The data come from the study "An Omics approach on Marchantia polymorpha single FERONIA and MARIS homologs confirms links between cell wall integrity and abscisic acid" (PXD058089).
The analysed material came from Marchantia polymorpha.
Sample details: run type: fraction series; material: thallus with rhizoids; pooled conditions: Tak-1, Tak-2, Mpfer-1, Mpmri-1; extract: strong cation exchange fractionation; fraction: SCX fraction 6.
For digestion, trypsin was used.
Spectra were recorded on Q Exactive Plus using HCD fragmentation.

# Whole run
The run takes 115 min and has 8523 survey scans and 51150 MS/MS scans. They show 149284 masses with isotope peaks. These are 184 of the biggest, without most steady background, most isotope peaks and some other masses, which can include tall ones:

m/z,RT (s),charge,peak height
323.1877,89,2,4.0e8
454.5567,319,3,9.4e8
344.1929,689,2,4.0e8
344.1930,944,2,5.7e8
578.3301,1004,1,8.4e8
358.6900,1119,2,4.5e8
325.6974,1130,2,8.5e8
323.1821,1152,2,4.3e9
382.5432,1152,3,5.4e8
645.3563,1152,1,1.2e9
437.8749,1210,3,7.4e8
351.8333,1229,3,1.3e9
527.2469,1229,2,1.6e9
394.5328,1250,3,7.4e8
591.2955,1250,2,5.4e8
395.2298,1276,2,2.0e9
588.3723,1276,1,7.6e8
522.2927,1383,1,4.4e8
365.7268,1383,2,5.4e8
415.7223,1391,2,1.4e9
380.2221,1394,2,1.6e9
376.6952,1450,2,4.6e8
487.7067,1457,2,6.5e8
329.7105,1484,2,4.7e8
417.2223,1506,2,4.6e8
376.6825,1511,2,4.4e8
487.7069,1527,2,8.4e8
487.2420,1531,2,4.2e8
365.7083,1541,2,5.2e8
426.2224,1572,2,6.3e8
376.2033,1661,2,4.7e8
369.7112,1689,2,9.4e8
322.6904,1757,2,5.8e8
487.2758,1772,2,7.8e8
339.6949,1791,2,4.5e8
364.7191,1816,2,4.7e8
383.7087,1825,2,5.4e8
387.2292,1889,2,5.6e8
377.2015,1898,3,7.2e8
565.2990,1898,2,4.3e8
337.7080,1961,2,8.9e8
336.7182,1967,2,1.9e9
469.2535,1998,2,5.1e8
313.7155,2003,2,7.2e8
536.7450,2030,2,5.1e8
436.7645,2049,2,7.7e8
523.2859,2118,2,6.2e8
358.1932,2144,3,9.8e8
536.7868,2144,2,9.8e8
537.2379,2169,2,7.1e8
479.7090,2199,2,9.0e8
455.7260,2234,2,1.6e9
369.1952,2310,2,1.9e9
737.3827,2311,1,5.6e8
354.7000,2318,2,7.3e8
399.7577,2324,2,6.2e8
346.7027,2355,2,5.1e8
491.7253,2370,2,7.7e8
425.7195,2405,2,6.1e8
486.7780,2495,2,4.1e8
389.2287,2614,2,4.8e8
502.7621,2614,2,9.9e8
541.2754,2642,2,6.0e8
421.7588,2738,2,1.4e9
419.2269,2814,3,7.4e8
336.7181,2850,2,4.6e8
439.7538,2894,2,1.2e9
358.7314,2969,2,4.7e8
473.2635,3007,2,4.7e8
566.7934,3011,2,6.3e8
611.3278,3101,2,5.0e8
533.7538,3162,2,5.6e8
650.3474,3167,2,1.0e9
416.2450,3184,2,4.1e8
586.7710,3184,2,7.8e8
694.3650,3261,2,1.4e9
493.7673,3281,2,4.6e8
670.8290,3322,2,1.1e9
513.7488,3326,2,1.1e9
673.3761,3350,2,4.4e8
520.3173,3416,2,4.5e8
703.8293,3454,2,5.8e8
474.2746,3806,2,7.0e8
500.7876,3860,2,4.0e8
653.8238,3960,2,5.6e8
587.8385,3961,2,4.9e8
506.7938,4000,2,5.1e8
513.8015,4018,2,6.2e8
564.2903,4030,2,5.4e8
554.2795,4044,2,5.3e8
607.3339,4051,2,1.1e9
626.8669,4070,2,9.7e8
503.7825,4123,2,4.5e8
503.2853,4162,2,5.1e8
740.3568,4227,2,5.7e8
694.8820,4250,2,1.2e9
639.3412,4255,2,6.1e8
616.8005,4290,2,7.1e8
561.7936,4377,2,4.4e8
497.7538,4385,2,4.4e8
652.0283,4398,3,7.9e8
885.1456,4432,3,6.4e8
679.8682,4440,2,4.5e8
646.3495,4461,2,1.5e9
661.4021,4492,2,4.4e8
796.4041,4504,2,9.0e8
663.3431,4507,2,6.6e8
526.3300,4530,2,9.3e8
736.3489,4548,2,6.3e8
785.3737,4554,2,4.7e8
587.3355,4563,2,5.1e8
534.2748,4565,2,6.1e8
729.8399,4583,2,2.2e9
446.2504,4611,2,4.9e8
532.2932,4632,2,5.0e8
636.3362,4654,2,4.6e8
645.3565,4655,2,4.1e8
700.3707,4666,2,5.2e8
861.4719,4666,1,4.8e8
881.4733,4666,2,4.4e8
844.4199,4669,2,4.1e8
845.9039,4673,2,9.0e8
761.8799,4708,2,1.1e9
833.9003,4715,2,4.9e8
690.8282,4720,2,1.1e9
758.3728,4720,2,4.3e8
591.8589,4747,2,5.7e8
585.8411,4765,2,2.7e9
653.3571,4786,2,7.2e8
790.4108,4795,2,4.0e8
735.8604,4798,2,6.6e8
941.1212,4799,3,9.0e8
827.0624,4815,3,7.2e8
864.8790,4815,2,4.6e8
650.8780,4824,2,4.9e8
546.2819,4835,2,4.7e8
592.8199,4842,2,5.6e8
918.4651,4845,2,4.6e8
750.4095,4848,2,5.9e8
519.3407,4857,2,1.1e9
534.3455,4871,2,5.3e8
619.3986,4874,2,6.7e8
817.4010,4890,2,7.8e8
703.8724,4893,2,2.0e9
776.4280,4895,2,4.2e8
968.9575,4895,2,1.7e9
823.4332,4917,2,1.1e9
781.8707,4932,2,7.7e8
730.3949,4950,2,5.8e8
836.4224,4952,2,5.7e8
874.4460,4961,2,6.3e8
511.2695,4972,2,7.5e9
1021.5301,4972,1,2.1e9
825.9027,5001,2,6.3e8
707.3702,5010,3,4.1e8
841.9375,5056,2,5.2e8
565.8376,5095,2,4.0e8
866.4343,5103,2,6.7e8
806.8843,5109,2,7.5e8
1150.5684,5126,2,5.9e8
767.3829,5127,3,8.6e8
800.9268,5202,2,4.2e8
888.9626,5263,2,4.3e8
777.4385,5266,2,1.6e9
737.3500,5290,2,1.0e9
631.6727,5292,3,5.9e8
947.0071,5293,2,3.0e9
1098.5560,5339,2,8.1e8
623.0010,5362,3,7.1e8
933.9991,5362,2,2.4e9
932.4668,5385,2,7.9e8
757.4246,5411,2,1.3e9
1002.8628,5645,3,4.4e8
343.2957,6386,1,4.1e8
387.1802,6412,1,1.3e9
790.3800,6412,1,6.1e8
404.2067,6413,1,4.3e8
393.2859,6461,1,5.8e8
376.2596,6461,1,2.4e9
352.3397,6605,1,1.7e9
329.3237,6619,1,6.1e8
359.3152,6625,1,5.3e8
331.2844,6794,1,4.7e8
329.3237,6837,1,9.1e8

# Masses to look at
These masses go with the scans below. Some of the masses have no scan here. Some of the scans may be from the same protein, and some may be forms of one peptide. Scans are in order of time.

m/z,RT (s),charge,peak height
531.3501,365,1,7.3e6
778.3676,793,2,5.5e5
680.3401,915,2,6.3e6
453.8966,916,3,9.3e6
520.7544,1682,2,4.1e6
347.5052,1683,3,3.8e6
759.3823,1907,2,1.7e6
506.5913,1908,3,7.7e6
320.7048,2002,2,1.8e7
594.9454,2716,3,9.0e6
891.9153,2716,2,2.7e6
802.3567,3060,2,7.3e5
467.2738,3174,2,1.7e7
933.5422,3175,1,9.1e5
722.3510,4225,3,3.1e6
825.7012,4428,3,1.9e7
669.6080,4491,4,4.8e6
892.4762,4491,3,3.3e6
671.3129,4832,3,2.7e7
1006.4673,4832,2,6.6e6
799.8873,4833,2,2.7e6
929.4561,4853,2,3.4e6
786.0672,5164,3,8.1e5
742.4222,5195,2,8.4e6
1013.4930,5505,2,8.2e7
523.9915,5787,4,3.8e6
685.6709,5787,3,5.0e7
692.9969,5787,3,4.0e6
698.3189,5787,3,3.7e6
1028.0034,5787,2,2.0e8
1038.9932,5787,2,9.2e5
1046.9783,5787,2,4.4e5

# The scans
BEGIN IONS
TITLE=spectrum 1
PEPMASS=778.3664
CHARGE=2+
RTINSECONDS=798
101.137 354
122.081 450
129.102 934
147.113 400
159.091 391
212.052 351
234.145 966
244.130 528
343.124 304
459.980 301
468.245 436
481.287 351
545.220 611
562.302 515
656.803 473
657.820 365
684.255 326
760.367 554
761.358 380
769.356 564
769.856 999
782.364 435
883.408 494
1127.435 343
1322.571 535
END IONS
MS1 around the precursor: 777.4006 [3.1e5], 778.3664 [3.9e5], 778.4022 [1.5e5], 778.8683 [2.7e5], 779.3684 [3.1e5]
Best match: KDDADKTAQDAYSK
Est. probability: 0.99
Assignments:
y1-H2O 129.10
y1 147.11
y2 234.15
b2 244.13
y4 468.25
b5 545.22
y12++ 656.80
precursor-H2O++ 769.36
precursor-NH3++ 769.86
y7 782.36
y8 883.41
b12 1322.57

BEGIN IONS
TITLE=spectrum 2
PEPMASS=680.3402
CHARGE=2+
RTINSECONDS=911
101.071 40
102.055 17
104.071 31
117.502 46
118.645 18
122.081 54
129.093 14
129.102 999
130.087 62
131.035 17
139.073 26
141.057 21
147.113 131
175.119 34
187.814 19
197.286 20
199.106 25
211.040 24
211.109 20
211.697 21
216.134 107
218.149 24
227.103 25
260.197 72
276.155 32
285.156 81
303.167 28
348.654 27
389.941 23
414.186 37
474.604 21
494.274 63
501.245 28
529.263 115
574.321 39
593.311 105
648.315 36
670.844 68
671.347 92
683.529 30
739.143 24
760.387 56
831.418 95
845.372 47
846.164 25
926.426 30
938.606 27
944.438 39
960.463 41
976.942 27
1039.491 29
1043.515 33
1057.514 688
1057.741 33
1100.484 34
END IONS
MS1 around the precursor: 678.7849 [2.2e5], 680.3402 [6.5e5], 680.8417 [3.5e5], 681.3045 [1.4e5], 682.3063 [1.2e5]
Best match: SSKPEAGEQGELK
Est. probability: 0.99
Assignments:
imm. Q 101.07
imm. E 102.06
y1-H2O 129.10
y1-NH3 130.09
y1 147.11
internal-PE-CO 199.11
internal-SK 216.13
internal-PE 227.10
y2 260.20
b3-H2O 285.16
b3 303.17
b5 529.26
y5 574.32
y11++ 593.31
y7 760.39
y8 831.42
y9 960.46
y10-H2O 1039.49
y10 1057.51
b11 1100.48

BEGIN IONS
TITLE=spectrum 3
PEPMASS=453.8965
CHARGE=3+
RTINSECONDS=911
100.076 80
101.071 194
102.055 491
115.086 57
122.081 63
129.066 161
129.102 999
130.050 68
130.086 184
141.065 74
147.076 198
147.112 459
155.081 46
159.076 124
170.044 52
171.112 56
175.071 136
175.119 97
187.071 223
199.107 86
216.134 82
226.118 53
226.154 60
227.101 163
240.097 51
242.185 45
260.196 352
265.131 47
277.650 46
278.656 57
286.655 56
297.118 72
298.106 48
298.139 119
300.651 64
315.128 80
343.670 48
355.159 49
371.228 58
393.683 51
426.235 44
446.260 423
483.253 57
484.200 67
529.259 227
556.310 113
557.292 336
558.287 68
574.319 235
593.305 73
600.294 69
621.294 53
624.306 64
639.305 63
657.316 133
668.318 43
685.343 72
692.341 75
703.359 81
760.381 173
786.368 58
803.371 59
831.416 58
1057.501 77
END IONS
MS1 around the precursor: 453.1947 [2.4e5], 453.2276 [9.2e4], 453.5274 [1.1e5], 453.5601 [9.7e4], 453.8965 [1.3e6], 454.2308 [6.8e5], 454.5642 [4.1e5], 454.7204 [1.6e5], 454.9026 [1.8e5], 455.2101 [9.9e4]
The same neutral mass as scan 2, in a different charge state and at about the same time. Recurring here: that scan's b5, y1, y2, y5, y7, y8, y10 and y11++.
Best match: SSKPEAGEQGELK
Est. probability: 0.99
Assignments:
imm. Q 101.07
imm. E 102.06
internal-AG 129.07
y1-H2O 129.10
y1-NH3 130.09
a2 147.08
y1 147.11
internal-GE-CO 159.08
b2 175.07
internal-GE 187.07
internal-PE-CO 199.11
internal-SK 216.13
internal-KP 226.15
internal-PE 227.10
y2-H2O 242.19
y2 260.20
b5++ 265.13
y5-H2O++ 278.66
internal-GEQ-H2O 297.12
internal-PEA 298.14
b6++ 300.65
internal-GEQ 315.13
y6-NH3++ 343.67
internal-PEAG 355.16
y3-H2O 371.23
b8++ 393.68
internal-KPEA 426.24
y4 446.26
internal-PEAGE 484.20
b5 529.26
y5-H2O 556.31
y5-NH3 557.29
y5 574.32
y11++ 593.31
b6 600.29
b7-H2O 639.31
b7 657.32
y6-H2O 685.34
y6 703.36
y7 760.38
b8 786.37
y8 831.42
y10 1057.50

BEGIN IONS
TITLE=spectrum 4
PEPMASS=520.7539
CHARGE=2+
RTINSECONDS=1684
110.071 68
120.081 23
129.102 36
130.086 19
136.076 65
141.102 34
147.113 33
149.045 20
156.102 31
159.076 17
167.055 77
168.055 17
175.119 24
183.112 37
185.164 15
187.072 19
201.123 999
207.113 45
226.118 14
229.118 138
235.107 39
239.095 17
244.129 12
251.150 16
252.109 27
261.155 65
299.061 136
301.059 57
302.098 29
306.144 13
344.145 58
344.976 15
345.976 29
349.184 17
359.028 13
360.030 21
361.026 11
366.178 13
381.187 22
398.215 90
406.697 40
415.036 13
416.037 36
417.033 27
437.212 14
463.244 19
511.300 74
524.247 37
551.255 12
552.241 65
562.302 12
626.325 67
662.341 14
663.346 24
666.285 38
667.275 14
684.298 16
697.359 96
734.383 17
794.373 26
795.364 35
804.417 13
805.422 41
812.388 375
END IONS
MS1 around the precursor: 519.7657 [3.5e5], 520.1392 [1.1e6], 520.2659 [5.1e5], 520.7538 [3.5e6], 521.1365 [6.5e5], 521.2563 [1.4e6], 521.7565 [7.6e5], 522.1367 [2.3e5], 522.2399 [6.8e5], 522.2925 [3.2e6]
Best match: DIDADLHNK
Est. probability: 0.99
Assignments:
imm. H 110.07
y1-H2O 129.10
y1-NH3 130.09
y1 147.11
internal-DA-CO 159.08
internal-DA 187.07
a2 201.12
b2 229.12
y2-NH3 244.13
internal-LH 251.15
internal-HN 252.11
y2 261.16
internal-DAD 302.10
b3 344.15
y6++ 349.18
internal-DLH 366.18
y3-NH3 381.19
y3 398.22
y7++ 406.70
internal-ADLH 437.21
y8++ 463.24
y4 511.30
y5 626.33
y6 697.36
y7-H2O 794.37
y7-NH3 795.36
y7 812.39

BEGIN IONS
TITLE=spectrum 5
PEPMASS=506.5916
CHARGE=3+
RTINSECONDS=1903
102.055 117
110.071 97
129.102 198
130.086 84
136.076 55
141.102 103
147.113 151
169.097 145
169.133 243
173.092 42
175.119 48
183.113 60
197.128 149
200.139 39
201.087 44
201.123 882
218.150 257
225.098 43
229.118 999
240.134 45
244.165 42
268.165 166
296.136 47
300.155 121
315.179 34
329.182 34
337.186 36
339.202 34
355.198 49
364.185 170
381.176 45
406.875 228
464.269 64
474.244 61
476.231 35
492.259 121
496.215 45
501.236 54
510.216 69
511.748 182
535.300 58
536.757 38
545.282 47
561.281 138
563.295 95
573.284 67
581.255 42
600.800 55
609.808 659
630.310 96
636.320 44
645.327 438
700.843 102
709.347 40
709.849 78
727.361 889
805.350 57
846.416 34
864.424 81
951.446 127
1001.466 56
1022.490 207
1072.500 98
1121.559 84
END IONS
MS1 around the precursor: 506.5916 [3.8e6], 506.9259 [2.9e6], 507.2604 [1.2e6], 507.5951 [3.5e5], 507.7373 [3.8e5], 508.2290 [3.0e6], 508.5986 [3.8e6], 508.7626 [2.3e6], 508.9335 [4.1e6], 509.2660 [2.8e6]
Best match: VEAPVASHPGPEEAK
Est. probability: 0.99
Assignments:
imm. E 102.06
imm. H 110.07
y1-H2O 129.10
y1-NH3 130.09
internal-AP-CO 141.10
y1 147.11
internal-AP 169.10
internal-PV-CO 169.13
internal-EA-CO 173.09
internal-PV 197.13
y2-H2O 200.14
internal-EA 201.09
a2 201.12
y2 218.15
internal-SH 225.10
b2 229.12
internal-APV 268.17
internal-ASH 296.14
b3 300.16
y3-H2O 329.18
internal-APVA 339.20
internal-PVAS 355.20
y7++ 364.19
internal-PGPE 381.18
y12+++ 406.88
y4 476.23
internal-PVASH 492.26
internal-PGPEE 510.22
y10++ 511.75
y11++ 561.28
y5 573.28
internal-PGPEEA 581.26
y12-H2O++ 600.80
y12++ 609.81
y6 630.31
y13-H2O++ 636.32
y13++ 645.33
y14-H2O++ 700.84
y7-H2O 709.35
y14++ 709.85
y7 727.36
y8-H2O 846.42
y8 864.42
y9 951.45
y10 1022.49
y11 1121.56

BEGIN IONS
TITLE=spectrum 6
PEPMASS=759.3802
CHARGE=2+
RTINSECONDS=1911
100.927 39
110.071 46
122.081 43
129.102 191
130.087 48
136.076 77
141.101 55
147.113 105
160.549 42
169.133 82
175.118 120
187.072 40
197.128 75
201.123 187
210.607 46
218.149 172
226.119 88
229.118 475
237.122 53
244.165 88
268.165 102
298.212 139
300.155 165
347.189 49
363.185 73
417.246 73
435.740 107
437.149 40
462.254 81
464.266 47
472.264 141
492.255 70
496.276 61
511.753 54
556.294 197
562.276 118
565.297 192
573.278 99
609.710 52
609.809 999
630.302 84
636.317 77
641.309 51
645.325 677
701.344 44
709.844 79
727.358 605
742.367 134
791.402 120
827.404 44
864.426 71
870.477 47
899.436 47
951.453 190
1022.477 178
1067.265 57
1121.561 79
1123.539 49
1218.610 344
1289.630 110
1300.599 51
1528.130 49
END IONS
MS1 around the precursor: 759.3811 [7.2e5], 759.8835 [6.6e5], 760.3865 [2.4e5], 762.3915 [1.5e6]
The same neutral mass as scan 5, at another charge and at about the same time. Recurring here: that scan's y8, y9, y10, y10++, y11, y12++, y13++ and y14++.
Best match: VEAPVASHPGPEEAK
Est. probability: 0.99
Assignments:
imm. H 110.07
y1-H2O 129.10
y1-NH3 130.09
y1 147.11
internal-PV-CO 169.13
internal-PV 197.13
a2 201.12
y2 218.15
b2 229.12
internal-APV 268.17
b3 300.16
y3 347.19
internal-PVASH 492.26
b5 496.28
y10++ 511.75
y5 573.28
y12++ 609.81
y6 630.30
y13-H2O++ 636.32
y13++ 645.33
y14-NH3++ 701.34
y14++ 709.84
y7 727.36
b8 791.40
y8 864.43
y9 951.45
y10 1022.48
y11 1121.56
y12 1218.61
y13 1289.63
b13 1300.60

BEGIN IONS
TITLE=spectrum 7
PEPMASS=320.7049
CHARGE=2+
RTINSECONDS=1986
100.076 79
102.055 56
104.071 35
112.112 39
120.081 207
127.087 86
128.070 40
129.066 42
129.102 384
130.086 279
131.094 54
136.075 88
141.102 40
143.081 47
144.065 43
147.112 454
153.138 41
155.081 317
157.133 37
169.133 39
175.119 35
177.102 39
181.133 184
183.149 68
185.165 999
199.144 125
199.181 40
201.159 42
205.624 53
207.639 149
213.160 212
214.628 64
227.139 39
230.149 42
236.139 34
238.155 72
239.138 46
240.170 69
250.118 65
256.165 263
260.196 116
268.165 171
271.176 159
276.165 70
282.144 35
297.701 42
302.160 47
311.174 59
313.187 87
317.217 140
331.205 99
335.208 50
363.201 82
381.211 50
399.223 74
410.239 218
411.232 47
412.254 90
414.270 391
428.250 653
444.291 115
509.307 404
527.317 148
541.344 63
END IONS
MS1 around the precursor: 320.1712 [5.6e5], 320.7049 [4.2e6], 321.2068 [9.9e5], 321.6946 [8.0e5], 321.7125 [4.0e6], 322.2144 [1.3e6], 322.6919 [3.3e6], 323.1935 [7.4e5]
Best match: no confident match

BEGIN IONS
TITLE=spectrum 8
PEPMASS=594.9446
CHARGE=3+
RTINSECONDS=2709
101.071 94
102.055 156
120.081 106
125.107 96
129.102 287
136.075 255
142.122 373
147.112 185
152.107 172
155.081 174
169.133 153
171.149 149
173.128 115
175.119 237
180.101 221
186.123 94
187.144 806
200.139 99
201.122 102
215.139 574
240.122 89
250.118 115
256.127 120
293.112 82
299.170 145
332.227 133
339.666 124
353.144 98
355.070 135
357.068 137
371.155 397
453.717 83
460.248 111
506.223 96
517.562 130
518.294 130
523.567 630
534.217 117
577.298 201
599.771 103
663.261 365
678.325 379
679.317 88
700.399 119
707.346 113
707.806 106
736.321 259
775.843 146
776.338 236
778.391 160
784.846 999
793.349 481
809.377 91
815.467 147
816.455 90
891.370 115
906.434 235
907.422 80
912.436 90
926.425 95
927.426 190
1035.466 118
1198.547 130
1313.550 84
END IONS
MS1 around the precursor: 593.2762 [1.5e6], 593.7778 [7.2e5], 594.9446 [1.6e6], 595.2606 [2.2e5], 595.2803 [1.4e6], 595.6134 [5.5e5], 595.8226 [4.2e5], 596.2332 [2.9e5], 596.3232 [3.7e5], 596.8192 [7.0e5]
Best match: LTPGTDYEIDC[Carbamidomethyl]GEGKK
Est. probability: 0.99
Assignments:
imm. E 102.06
y1-H2O 129.10
imm. Y 136.08
y1 147.11
internal-PG 155.08
internal-GK 186.12
a2 187.14
b2 215.14
internal-TPG 256.13
internal-YE 293.11
y3 332.23
y6++ 339.67
internal-PGTD 371.16
y8++ 453.72
y5 518.29
y14+++ 523.57
internal-PGTDY 534.22
y10++ 599.77
internal-PGTDYE 663.26
y6 678.33
y12++ 707.81
y13++ 736.32
y14-H2O++ 775.84
y7-NH3 776.34
y14++ 784.85
y7 793.35
y8 906.43
y9 1035.47
y10 1198.55
y11 1313.55

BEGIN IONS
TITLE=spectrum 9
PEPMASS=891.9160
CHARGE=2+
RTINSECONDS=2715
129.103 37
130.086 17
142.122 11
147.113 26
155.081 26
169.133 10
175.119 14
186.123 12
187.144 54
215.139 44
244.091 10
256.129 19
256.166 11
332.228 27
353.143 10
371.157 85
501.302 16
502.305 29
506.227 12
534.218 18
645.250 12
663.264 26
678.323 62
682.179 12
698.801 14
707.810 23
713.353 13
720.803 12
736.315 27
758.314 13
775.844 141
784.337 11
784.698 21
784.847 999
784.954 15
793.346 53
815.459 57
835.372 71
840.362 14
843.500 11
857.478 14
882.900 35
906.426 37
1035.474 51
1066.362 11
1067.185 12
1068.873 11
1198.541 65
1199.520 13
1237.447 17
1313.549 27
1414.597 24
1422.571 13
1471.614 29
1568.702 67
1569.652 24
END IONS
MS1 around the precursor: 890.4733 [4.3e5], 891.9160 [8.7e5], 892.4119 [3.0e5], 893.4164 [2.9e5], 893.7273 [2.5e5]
Same neutral mass as scan 8, in a different charge state and at about the same time. The peaks in common include scan 8's y7, y8, y9, y10, y11, y12++, y13++ and y14++.
Best match: LTPGTDYEIDC[Carbamidomethyl]GEGKK
Est. probability: 0.99
Assignments:
y1-H2O 129.10
y1-NH3 130.09
y1 147.11
internal-PG 155.08
internal-GK 186.12
a2 187.14
b2 215.14
internal-GEG 244.09
internal-TPG 256.13
y3 332.23
internal-PGTD 371.16
internal-PGTDY 534.22
internal-PGTDYE 663.26
y6 678.32
y12-H2O++ 698.80
y12++ 707.81
y13++ 736.32
y14-H2O++ 775.84
y14++ 784.85
y7 793.35
y15++ 835.37
precursor-H2O++ 882.90
y8 906.43
y9 1035.47
y10 1198.54
y11 1313.55
y12 1414.60
y13 1471.61
y14 1568.70

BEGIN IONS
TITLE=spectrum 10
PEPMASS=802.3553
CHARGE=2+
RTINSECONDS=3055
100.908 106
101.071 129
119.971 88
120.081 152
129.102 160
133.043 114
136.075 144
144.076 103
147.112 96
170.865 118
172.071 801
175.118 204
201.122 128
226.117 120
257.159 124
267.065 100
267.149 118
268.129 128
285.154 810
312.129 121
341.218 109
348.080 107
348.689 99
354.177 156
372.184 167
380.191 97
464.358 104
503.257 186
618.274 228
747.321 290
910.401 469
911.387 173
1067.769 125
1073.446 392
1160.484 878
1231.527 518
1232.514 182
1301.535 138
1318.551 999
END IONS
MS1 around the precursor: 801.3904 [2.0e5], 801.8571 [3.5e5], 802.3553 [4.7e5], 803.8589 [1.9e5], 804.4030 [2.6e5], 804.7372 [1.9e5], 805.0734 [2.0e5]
Best match: NGLSASYYEDEQAR isolated at M+1
Est. probability: 0.99
Assignments:
imm. Q 101.07
imm. Y 136.08
a2 144.08
b2 172.07
y1 175.12
internal-LS 201.12
a3 257.16
b3-H2O 267.15
b3-NH3 268.13
b3 285.15
b4-H2O 354.18
b4 372.18
y4 503.26
y5 618.27
y6 747.32
y7 910.40
y8 1073.45
y9 1160.48
y10 1231.53
y11-NH3 1301.54
y11 1318.55

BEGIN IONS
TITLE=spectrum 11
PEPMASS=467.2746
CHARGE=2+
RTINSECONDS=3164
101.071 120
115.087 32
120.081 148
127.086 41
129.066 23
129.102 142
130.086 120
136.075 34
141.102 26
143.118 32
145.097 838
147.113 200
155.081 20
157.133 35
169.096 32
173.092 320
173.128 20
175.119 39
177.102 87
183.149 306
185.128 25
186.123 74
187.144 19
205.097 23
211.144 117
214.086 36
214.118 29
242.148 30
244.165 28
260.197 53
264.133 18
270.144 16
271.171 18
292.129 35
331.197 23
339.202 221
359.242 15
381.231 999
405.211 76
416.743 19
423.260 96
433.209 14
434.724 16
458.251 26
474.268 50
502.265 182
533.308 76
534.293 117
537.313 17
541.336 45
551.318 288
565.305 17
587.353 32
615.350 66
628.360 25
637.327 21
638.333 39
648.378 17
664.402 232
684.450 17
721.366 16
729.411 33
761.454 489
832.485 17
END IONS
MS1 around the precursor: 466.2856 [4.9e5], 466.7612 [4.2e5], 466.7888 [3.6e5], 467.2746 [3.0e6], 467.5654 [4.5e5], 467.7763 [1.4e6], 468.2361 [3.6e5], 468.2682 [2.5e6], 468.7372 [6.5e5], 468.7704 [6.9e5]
Best match: TAPIQYLK
Est. probability: 0.99
Assignments:
imm. Q 101.07
y1-H2O 129.10
y1-NH3 130.09
imm. Y 136.08
internal-AP-CO 141.10
a2 145.10
y1 147.11
b2-H2O 155.08
internal-AP 169.10
b2 173.09
internal-PI-CO 183.15
internal-PI 211.14
a3 242.15
y2 260.20
internal-QY-CO 264.13
b3 270.14
internal-QY 292.13
internal-PIQ 339.20
y6++ 381.23
internal-IQY 405.21
y3 423.26
internal-PIQY 502.27
y4-H2O 533.31
y4-NH3 534.29
y4 551.32
internal-PIQYL 615.35
y5 664.40
y6 761.45
y7 832.49

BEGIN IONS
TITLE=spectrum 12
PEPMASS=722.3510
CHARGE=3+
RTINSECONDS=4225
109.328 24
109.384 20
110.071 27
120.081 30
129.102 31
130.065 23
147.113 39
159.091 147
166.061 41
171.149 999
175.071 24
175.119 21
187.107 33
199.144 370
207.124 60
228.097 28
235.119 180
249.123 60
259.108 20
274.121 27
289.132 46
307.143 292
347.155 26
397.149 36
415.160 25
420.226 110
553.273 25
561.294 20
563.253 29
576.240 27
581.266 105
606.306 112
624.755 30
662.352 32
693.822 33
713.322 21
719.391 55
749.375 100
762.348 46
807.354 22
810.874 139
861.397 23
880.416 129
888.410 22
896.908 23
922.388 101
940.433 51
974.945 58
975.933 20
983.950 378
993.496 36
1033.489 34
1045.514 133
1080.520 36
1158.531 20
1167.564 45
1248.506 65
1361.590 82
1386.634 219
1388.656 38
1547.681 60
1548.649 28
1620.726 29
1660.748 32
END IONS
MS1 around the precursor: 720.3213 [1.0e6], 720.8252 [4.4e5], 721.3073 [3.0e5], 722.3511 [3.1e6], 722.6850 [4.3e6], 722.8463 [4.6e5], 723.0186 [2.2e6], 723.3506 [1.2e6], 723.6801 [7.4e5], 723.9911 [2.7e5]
Best match: VVSSATPHPEDPNDIWIC[Carbamidomethyl]K
Est. probability: 0.99
Assignments:
imm. H 110.07
y1-H2O 129.10
y1 147.11
imm. W 159.09
a2 171.15
internal-SS 175.07
internal-VS 187.11
b2 199.14
internal-PH-CO 207.12
internal-PH 235.12
internal-IC[Carbamidomethyl] 274.12
y2-H2O 289.13
y2 307.14
internal-SSAT 347.16
y3 420.23
internal-PHPED 576.24
y4 606.31
y11++ 693.82
y5 719.39
y12++ 762.35
y13++ 810.87
y14++ 861.40
y15-NH3++ 888.41
y15++ 896.91
y16++ 940.43
y17-H2O++ 974.95
y17++ 983.95
y18++ 1033.49
y8 1045.51
y11 1386.63
y13 1620.73
Probable second peptide in the scan: EFSSLMSTSAVER/2 at m/z 722.34, with y1 175.12, y5 561.29, y7 749.38, y8 880.42, y9 993.50, y11 1167.56

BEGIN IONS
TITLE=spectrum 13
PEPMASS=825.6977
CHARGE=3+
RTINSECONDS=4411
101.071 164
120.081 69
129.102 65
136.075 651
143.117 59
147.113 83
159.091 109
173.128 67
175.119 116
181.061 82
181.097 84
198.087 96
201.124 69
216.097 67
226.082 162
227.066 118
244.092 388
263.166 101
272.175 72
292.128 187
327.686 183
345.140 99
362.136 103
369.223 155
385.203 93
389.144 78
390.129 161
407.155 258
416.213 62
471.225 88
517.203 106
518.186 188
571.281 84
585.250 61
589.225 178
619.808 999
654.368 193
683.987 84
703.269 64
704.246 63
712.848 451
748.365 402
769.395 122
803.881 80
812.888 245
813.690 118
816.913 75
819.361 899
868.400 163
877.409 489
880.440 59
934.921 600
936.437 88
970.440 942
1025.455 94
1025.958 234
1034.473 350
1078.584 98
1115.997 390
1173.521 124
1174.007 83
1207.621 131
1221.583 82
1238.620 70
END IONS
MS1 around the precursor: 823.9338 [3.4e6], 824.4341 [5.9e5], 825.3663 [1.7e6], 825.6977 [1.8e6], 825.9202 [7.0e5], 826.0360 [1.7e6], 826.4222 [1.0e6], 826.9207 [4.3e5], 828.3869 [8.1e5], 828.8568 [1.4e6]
Best match: QDYQADEEAWPSLGDDERPPR isolated at M+1
Est. probability: 0.99
Assignments:
a1 101.07
imm. Y 136.08
imm. W 159.09
internal-SL-CO 173.13
y1 175.12
internal-SL 201.12
a2 216.10
b2-H2O 226.08
b2-NH3 227.07
b2 244.09
y4++ 263.17
y2 272.18
internal-YQ 292.13
y5++ 327.69
y3 369.22
y6++ 385.20
b3-H2O 389.14
b3-NH3 390.13
b3 407.16
y8++ 471.23
b4-H2O 517.20
b4-NH3 518.19
y10++ 571.28
internal-PSLGDD 585.25
b5-NH3 589.23
y11++ 619.81
y5 654.37
b6-H2O 703.27
b6-NH3 704.25
y12++ 712.85
y13++ 748.37
y6 769.40
y14-H2O++ 803.88
y14++ 812.89
precursor-H2O+++ 819.36
y15-H2O++ 868.40
y15++ 877.41
y16++ 934.92
y17++ 970.44
y18-H2O++ 1025.46
y18-NH3++ 1025.96
y18++ 1034.47
y19++ 1116.00
y20++ 1173.52
y11-NH3 1221.58
y11 1238.62

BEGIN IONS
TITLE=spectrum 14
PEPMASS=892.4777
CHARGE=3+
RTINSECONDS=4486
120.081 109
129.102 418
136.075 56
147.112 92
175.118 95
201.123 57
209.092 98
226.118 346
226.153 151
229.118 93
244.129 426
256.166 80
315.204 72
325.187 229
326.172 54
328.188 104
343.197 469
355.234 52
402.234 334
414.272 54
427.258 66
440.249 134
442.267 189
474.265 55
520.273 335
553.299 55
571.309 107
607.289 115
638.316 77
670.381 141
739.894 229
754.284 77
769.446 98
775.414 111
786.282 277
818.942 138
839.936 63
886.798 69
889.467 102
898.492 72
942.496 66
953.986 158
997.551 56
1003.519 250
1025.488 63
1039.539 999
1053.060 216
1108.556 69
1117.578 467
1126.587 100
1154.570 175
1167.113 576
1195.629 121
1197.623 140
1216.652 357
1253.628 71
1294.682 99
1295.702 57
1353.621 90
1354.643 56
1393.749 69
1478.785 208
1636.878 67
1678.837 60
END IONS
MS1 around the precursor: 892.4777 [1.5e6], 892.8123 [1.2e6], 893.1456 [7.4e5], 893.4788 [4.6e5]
Best match: DKVVEVVEVEAPKVDPPVQSEPSAK
Est. probability: 0.99
Assignments:
y1-H2O 129.10
y1 147.11
y2-NH3 201.12
b2-H2O 226.12
internal-PK 226.15
internal-VE 229.12
b2 244.13
a3 315.20
b3-H2O 325.19
b3-NH3 326.17
internal-VVE 328.19
b3 343.20
y4 402.23
a4 414.27
internal-VVEV 427.26
internal-PKVD 440.25
b4 442.27
y10++ 520.27
b5-H2O 553.30
b5 571.31
internal-PPVQSE 638.32
b6 670.38
y14++ 739.89
b7 769.45
y15++ 775.41
b15++ 818.94
y16++ 839.94
precursor-NH3+++ 886.80
y17++ 889.47
b8 898.49
y9 942.50
y18++ 953.99
b9 997.55
y19++ 1003.52
y10 1039.54
y20++ 1053.06
y21-H2O++ 1108.56
y21++ 1117.58
b10 1126.59
y11 1154.57
y22++ 1167.11
b11 1197.62
y23++ 1216.65
y12 1253.63
b12 1294.68
y14 1478.79
b15 1636.88
y16 1678.84

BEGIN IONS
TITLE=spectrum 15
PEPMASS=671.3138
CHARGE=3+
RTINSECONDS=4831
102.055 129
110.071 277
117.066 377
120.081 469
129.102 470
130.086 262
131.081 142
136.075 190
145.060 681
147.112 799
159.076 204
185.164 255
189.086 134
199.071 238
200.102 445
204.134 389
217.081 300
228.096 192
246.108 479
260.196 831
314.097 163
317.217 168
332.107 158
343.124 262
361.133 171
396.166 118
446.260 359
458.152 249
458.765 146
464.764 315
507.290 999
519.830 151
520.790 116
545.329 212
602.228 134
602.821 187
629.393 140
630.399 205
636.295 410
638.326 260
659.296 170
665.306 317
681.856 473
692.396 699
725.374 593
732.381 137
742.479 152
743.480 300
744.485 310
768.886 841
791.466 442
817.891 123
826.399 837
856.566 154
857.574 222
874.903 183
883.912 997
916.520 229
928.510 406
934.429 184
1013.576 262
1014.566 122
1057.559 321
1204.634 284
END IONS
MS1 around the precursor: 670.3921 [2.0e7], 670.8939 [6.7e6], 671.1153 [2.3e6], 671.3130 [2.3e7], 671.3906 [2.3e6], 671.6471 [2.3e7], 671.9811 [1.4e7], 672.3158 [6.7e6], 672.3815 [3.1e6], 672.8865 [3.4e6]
Best match: SGTDDSSSAFEHVFVGEIK
Est. probability: 0.99
Assignments:
imm. E 102.06
imm. H 110.07
a2 117.07
imm. F 120.08
y1-H2O 129.10
y1-NH3 130.09
internal-GT-CO 131.08
b2 145.06
y1 147.11
internal-GT 159.08
internal-TD-CO 189.09
internal-TD-H2O 199.07
internal-TD 217.08
b3-H2O 228.10
b3 246.11
y2 260.20
internal-TDD-H2O 314.10
internal-TDD 332.11
b4-H2O 343.12
b4 361.13
y4 446.26
b5-H2O 458.15
y8++ 464.76
y5 545.33
b12-H2O++ 602.23
y10++ 602.82
precursor-H2O+++ 665.31
y12++ 681.86
y6 692.40
y13++ 725.37
y14++ 768.89
y7 791.47
y15-NH3++ 817.89
y15++ 826.40
y16-H2O++ 874.90
y16++ 883.91
y17++ 934.43
y9 1057.56
y10 1204.63

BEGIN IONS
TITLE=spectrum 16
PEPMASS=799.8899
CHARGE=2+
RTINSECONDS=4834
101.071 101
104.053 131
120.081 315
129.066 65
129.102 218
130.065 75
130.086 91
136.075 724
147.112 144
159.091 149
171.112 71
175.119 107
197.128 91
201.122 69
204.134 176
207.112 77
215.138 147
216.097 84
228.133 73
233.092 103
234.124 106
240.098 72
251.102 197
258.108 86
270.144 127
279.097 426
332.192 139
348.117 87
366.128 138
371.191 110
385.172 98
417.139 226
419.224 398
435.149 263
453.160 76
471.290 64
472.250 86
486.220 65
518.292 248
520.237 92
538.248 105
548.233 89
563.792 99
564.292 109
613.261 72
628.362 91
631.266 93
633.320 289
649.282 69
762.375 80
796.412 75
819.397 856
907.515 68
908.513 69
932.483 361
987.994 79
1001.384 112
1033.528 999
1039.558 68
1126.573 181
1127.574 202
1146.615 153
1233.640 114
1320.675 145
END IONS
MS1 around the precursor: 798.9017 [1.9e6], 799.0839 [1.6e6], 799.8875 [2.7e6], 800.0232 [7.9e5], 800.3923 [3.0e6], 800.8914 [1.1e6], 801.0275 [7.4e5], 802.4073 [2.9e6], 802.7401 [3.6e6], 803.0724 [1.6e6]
Best match: YDSSITIWDVSQGK
Est. probability: 0.99
Assignments:
imm. Q 101.07
y1-H2O 129.10
y1-NH3 130.09
imm. Y 136.08
y1 147.11
imm. W 159.09
internal-IT-H2O 197.13
internal-SI 201.12
y2 204.13
internal-IT 215.14
internal-SQ 216.10
a2 251.10
b2 279.10
y3 332.19
b3-H2O 348.12
b3 366.13
y4 419.22
b4-H2O 435.15
b4 453.16
y5 518.29
b5-H2O 548.23
y6 633.32
b6-H2O 649.28
y7 819.40
y8 932.48
y9 1033.53
y10 1146.62
y11 1233.64
y12 1320.68

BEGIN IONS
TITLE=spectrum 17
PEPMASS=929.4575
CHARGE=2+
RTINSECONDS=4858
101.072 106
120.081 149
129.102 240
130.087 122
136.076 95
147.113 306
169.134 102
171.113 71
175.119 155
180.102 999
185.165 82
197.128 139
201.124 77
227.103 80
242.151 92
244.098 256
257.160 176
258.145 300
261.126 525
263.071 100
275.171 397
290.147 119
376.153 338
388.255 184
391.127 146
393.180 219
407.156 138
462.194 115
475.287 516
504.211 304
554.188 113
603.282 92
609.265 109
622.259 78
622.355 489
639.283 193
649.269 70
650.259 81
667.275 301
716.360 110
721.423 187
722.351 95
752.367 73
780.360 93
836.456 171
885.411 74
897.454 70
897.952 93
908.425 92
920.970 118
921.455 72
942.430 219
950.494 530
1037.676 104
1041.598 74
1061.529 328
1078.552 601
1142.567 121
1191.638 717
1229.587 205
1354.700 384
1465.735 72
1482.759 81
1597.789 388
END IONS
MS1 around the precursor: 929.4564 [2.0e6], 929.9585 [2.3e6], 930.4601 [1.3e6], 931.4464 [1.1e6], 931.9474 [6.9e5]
Best match: LM[Oxidation]DQYLQNDVFSIQK
Est. probability: 0.99
Assignments:
imm. Q 101.07
imm. F 120.08
y1-H2O 129.10
y1-NH3 130.09
imm. Y 136.08
y1 147.11
b2-CH4SO 197.13
internal-SI 201.12
internal-LQ 242.15
y2-H2O 257.16
y2-NH3 258.15
b2 261.13
internal-M[Oxidation]D 263.07
y2 275.17
b3 376.15
y3 388.26
internal-M[Oxidation]DQ 391.13
internal-DQY 407.16
y4 475.29
b4 504.21
internal-M[Oxidation]DQY 554.19
y5 622.36
a5 639.28
b5-H2O 649.27
b5 667.28
b6-CH4SO 716.36
y6 721.42
a6 752.37
b6 780.36
y7 836.46
precursor-CH4SO++ 897.45
precursor-CH4SO++ isotope 897.95
b7 908.43
y8 950.49
y9-NH3 1061.53
y9 1078.55
y10 1191.64
y11 1354.70
y12-NH3 1465.74
y12 1482.76
y13 1597.79

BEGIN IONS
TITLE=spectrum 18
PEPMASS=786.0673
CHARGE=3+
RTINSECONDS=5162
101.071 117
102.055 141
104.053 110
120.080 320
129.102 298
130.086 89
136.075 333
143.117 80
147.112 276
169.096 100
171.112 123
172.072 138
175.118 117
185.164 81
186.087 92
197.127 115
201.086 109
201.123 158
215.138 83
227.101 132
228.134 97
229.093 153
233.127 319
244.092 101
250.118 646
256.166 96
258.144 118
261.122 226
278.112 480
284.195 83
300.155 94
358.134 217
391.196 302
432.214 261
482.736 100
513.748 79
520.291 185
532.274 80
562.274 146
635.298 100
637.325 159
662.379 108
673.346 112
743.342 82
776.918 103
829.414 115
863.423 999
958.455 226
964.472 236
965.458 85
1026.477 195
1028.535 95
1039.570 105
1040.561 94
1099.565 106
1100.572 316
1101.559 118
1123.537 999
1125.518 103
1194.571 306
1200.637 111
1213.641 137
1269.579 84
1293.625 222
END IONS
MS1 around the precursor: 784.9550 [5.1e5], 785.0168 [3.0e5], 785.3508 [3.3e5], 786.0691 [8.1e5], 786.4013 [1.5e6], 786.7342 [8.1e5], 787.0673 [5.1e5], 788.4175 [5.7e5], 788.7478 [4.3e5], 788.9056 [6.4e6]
Best match: NYISSTLQGVVAPYPEGQASFK
Est. probability: 0.90
Assignments:
imm. Q 101.07
imm. E 102.06
imm. F 120.08
y1-H2O 129.10
y1-NH3 130.09
imm. Y 136.08
internal-VA-CO 143.12
y1 147.11
internal-AP 169.10
internal-VA 171.11
internal-QG 186.09
internal-TL-H2O 197.13
internal-IS 201.12
internal-TL 215.14
internal-PE 227.10
internal-PY-CO 233.13
a2 250.12
internal-GVV 256.17
internal-PY 261.12
b2 278.11
b3 391.20
y8++ 432.21
y9++ 513.75
y10++ 562.27
y6 637.33
y8 863.42
b9 964.47
y9 1026.48
y10 1123.54
y11 1194.57
y12 1293.63

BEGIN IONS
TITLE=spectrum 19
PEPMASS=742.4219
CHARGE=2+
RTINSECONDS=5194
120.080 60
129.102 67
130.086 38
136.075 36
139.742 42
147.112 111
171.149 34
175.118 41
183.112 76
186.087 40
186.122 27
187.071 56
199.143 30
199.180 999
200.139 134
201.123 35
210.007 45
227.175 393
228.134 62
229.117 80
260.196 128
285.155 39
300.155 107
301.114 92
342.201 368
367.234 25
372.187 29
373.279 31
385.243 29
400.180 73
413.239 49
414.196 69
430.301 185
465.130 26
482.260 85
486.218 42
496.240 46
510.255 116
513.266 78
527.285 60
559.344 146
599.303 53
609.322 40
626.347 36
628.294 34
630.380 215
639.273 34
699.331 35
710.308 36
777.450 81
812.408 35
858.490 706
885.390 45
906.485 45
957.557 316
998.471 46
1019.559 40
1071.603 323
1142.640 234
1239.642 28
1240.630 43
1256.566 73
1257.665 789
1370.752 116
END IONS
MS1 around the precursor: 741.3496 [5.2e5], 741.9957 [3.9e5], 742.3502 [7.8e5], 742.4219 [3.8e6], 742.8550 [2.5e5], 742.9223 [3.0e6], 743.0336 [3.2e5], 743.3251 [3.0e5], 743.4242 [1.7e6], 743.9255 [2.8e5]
Best match: ILDANVDLAEGILK
Est. probability: 0.99
Assignments:
y1-H2O 129.10
y1-NH3 130.09
y1 147.11
internal-AN 186.09
internal-DA 187.07
a2 199.18
internal-LD-CO 201.12
b2 227.18
internal-LD 229.12
y2 260.20
internal-ANV 285.16
internal-LDA 300.16
internal-DAN 301.11
b3 342.20
y3 373.28
a4 385.24
internal-DANV 400.18
b4 413.24
internal-LDAN 414.20
y4 430.30
b5-NH3 510.26
b5 527.29
y5 559.34
b6-NH3 609.32
b6 626.35
y6 630.38
y8 858.49
y9 957.56
y10 1071.60
y11 1142.64
y12-NH3 1240.63
y12 1257.67
y13 1370.75

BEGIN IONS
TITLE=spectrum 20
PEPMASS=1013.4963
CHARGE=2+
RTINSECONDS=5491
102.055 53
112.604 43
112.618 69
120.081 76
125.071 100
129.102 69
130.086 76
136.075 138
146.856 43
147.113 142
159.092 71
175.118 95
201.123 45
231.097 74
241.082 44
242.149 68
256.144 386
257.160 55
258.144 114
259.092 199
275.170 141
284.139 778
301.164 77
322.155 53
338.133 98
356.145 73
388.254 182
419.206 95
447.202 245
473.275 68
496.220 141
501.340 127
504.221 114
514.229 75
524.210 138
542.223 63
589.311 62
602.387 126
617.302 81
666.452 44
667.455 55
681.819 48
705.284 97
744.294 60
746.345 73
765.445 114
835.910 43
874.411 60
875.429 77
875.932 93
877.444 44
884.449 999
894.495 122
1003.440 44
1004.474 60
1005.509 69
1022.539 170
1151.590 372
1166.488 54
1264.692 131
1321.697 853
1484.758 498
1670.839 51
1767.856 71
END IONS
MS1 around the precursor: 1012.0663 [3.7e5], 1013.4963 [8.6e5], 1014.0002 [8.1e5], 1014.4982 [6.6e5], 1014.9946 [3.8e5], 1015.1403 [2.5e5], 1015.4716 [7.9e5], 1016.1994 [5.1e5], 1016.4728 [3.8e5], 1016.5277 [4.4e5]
Best match: EEPWYGLEQEYTLLQK
Est. probability: 0.50
Other possibilities: EEPWYGIEQEYTLLQK (0.50)
Mass alone cannot separate the I and L versions.
Assignments under the best match:
a1 102.06
y1-H2O 129.10
y1-NH3 130.09
imm. Y 136.08
y1 147.11
imm. W 159.09
a2 231.10
b2-H2O 241.08
internal-LQ 242.15
internal-PW-CO 256.14
y2-H2O 257.16
y2-NH3 258.14
b2 259.09
y2 275.17
internal-PW 284.14
b3-H2O 338.13
b3 356.15
y3 388.25
internal-PWY 447.20
y4 501.34
internal-PWYG 504.22
a4 514.23
b4-H2O 524.21
b4 542.22
y5 602.39
b5 705.28
b6-H2O 744.29
internal-PWYGLE 746.35
y6 765.45
y14-NH3++ 875.93
y14++ 884.45
y7 894.50
precursor-H2O++ 1004.47
y8 1022.54
y9 1151.59
y10 1264.69
y11 1321.70
y12 1484.76
y13 1670.84

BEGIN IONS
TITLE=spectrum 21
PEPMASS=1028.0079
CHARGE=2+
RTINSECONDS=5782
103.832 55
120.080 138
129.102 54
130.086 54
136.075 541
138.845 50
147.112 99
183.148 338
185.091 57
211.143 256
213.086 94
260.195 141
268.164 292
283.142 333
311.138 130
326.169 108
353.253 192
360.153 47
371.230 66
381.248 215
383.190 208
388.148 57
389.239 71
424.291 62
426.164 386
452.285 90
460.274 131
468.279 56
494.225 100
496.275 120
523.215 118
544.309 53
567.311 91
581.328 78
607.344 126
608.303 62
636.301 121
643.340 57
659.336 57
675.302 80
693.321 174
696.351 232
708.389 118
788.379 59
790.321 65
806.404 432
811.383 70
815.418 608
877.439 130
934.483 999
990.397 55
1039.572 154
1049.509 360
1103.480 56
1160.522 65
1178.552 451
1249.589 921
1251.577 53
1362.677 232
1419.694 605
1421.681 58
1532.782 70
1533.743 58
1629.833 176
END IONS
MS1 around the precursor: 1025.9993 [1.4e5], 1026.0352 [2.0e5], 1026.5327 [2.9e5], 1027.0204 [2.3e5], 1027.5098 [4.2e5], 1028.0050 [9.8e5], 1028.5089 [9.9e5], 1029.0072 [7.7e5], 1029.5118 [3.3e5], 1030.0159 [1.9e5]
Best match: YFDPLGLAEDPETFAELK
Est. probability: 0.90
Assignments:
imm. F 120.08
y1-H2O 129.10
y1-NH3 130.09
imm. Y 136.08
y1 147.11
internal-PL-CO 183.15
internal-DP-CO 185.09
internal-PL 211.14
internal-DP 213.09
y2 260.20
internal-PLG 268.16
a2 283.14
b2 311.14
internal-DPL 326.17
internal-FDP 360.15
y3-H2O 371.23
internal-PLGL 381.25
internal-DPLG 383.19
y3 389.24
b3 426.16
internal-PLGLA 452.29
y4 460.27
b4 523.22
internal-PLGLAE 581.33
y5 607.34
a5 608.30
b5 636.30
b6 693.32
y6 708.39
b7 806.40
y15++ 815.42
b8 877.44
y8 934.48
y9 1049.51
y10 1178.55
y11 1249.59
y12 1362.68
y13 1419.69
y14 1532.78
y15 1629.83

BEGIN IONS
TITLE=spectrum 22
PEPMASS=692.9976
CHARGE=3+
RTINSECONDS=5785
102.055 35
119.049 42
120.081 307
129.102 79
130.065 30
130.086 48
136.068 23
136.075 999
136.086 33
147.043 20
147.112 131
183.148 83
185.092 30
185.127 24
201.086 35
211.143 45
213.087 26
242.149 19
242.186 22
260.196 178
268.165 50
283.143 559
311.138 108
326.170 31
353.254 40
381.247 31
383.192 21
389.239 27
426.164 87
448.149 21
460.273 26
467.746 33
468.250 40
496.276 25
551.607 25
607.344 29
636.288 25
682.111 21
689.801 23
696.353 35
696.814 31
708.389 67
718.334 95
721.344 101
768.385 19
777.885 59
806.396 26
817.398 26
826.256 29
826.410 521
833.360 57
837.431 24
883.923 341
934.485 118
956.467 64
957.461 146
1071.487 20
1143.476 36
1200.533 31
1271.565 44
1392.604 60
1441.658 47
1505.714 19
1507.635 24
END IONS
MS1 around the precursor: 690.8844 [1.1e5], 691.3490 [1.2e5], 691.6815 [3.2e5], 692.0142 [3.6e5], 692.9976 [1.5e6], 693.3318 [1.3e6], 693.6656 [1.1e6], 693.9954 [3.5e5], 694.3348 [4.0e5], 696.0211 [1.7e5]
Relative to scan 21, this peptide measures about 21.97 Da heavier. Recurring here: scan 21's b7, y1, y2, y3, y4, y5, y6 and y8. Shifted by that mass, divided by the ion's charge: that scan's y9 to 1071.49, y10 to 1200.53, y11 to 1271.57, y15++ to 826.41.
Best match: YFDPLGLAEDPETFAELK plus a sodium ion in place of a proton (+21.982 Da), site not determined
Est. probability: 0.90
Assignments:
imm. E 102.06
imm. F 120.08
y1-H2O 129.10
y1-NH3 130.09
imm. Y 136.08
y1 147.11
internal-PL-CO 183.15
internal-DP-CO 185.09
internal-LA 185.13
internal-AE 201.09
internal-PL 211.14
internal-DP 213.09
internal-GLA 242.15
y2-H2O 242.19
y2 260.20
internal-PLG 268.17
a2 283.14
b2 311.14
internal-DPL 326.17
internal-PLGL 381.25
internal-DPLG 383.19
y3 389.24
b3 426.16
y4 460.27
y8++ 467.75
y5 607.34
y11++ 636.29
y6 708.39
y13++ 721.34
y14++ 777.89
b7 806.40
y15-H2O++ 817.40
y15++ 826.41
y7 837.43
y16++ 883.92
y8 934.49
y17++ 957.46
y9 1071.49
y10 1200.53
y11 1271.57

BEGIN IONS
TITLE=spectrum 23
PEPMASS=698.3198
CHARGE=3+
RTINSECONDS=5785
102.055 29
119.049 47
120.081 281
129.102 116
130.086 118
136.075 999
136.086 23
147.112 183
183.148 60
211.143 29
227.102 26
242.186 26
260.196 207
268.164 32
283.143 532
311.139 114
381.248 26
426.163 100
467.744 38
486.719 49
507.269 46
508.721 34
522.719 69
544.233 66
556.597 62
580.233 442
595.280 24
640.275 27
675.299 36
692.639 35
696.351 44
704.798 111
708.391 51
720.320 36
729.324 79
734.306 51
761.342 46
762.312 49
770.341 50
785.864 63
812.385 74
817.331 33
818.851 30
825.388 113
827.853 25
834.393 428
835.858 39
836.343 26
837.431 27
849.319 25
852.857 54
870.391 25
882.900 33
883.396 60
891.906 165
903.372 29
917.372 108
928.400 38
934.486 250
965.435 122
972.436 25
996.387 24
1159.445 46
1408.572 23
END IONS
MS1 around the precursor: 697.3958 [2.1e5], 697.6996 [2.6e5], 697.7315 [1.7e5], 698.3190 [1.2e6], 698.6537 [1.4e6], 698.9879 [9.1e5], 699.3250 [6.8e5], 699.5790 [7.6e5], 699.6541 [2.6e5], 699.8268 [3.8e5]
Against scan 21, this peptide measures about 37.94 Da heavier. The peaks in common include that scan's b2, b3, y1, y2, y6 and y8. Moved by the same mass, divided by the ion's charge: scan 21's y15++ to 834.39.
Best match: YFDPLGLAEDPETFAELK with a calcium ion in place of two protons (+37.947 Da) (unlocalised)
Est. probability: 0.90
Assignments:
imm. E 102.06
imm. F 120.08
y1-H2O 129.10
y1-NH3 130.09
imm. Y 136.08
y1 147.11
internal-PL-CO 183.15
internal-PL 211.14
internal-PE 227.10
y2-H2O 242.19
y2 260.20
internal-PLG 268.16
a2 283.14
b2 311.14
internal-PLGL 381.25
b3 426.16
y8++ 467.74
y9++ 544.23
y15+++ 556.60
internal-PETFAE 675.30
precursor-NH3+++ 692.64
y6 708.39
y13-H2O++ 720.32
y13++ 729.32
y14++ 785.86
y15-H2O++ 825.39
y15++ 834.39
y7 837.43
y16-H2O++ 882.90
y16-NH3++ 883.40
y16++ 891.91
y8 934.49
y17++ 965.44
b10 1159.45

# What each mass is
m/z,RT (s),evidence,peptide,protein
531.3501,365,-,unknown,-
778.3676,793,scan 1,KDDADKTAQDAYSK,Aladin seven-bladed propeller domain-containing protein (A0AAF6BLF9)
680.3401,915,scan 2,SSKPEAGEQGELK,C2H2-type domain-containing protein (A0A176WS62)
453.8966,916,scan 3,SSKPEAGEQGELK,C2H2-type domain-containing protein (A0A176WS62)
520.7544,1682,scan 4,DIDADLHNK,"Alpha-1,4 glucan phosphorylase (A0AAF6BTM7)"
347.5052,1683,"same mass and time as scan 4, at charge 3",DIDADLHNK,"Alpha-1,4 glucan phosphorylase (A0AAF6BTM7)"
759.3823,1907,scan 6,VEAPVASHPGPEEAK,C2H2-type domain-containing protein (A0A176WS62)
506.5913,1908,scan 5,VEAPVASHPGPEEAK,C2H2-type domain-containing protein (A0A176WS62)
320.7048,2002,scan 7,unknown,-
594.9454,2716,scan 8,LTPGTDYEIDC[Carbamidomethyl]GEGKK,EndoU domain-containing protein (A0AAF6BET0)
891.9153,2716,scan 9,LTPGTDYEIDC[Carbamidomethyl]GEGKK,EndoU domain-containing protein (A0AAF6BET0)
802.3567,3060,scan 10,NGLSASYYEDEQAR isolated at M+1,Aladin seven-bladed propeller domain-containing protein (A0AAF6BLF9)
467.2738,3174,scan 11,TAPIQYLK,EndoU domain-containing protein (A0AAF6BET0)
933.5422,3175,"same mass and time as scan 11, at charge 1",TAPIQYLK,EndoU domain-containing protein (A0AAF6BET0)
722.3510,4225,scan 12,VVSSATPHPEDPNDIWIC[Carbamidomethyl]K,C2H2-type domain-containing protein (A0A176WS62)
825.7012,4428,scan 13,QDYQADEEAWPSLGDDERPPR isolated at M+1,EndoU domain-containing protein (A0AAF6BET0)
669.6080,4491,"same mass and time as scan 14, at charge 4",DKVVEVVEVEAPKVDPPVQSEPSAK,C2H2-type domain-containing protein (A0A176WS62)
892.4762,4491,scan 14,DKVVEVVEVEAPKVDPPVQSEPSAK,C2H2-type domain-containing protein (A0A176WS62)
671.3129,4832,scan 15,SGTDDSSSAFEHVFVGEIK,EndoU domain-containing protein (A0AAF6BET0)
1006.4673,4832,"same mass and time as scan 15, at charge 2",SGTDDSSSAFEHVFVGEIK,EndoU domain-containing protein (A0AAF6BET0)
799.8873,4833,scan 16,YDSSITIWDVSQGK,Aladin seven-bladed propeller domain-containing protein (A0AAF6BLF9)
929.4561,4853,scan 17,LM[Oxidation]DQYLQNDVFSIQK,"Alpha-1,4 glucan phosphorylase (A0AAF6BTM7)"
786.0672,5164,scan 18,NYISSTLQGVVAPYPEGQASFK,Aladin seven-bladed propeller domain-containing protein (A0AAF6BLF9)
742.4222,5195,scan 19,ILDANVDLAEGILK,"Alpha-1,4 glucan phosphorylase (A0AAF6BTM7)"
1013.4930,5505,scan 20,EEPWYGLEQEYTLLQK (I or L uncertain),Glutamine synthetase (A0A176VRD6)
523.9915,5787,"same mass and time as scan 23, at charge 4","YFDPLGLAEDPETFAELK, carrying a calcium ion in place of two protons (+37.947 Da) at an undetermined site","Chlorophyll a-b binding protein, chloroplastic (A0A176W6J9)"
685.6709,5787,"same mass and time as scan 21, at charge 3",YFDPLGLAEDPETFAELK,"Chlorophyll a-b binding protein, chloroplastic (A0A176W6J9)"
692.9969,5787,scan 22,"YFDPLGLAEDPETFAELK and a sodium ion in place of a proton (+21.982 Da), position not fixed by the fragments","Chlorophyll a-b binding protein, chloroplastic (A0A176W6J9)"
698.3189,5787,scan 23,"YFDPLGLAEDPETFAELK and a calcium ion in place of two protons (+37.947 Da), position not fixed by the fragments","Chlorophyll a-b binding protein, chloroplastic (A0A176W6J9)"
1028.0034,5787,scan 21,YFDPLGLAEDPETFAELK,"Chlorophyll a-b binding protein, chloroplastic (A0A176W6J9)"
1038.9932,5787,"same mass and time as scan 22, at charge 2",YFDPLGLAEDPETFAELK with a sodium ion in place of a proton (+21.982 Da) (unlocalised),"Chlorophyll a-b binding protein, chloroplastic (A0A176W6J9)"
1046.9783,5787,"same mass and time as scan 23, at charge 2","YFDPLGLAEDPETFAELK plus a calcium ion in place of two protons (+37.947 Da), site not determined","Chlorophyll a-b binding protein, chloroplastic (A0A176W6J9)"

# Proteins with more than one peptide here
- Scans 1, 10, 16 and 18: 4 peptides of Aladin seven-bladed propeller domain-containing protein (Mp_5g23340, A0AAF6BLF9). These scans cover residues 23-36, 58-71, 112-133 and 268-281 of its 478 residues.
- Scans 2, 3, 5, 6, 12 and 14: 4 peptides of C2H2-type domain-containing protein (AXG93_93s1050, A0A176WS62). These scans cover residues 1078-1092, 1111-1129, 1211-1235 and 1245-1257 of its 1338 residues.
- Scans 4, 17 and 19: 3 peptides of Alpha-1,4 glucan phosphorylase (Mp_6g18970, A0AAF6BTM7). These scans cover residues 171-184, 240-248 and 255-269 of its 1068 residues.
- Scans 8, 9, 11, 13 and 15: 4 peptides of EndoU domain-containing protein (Mp_5g04160, A0AAF6BET0). These scans cover residues 94-114, 225-240, 304-311 and 342-360 of its 480 residues.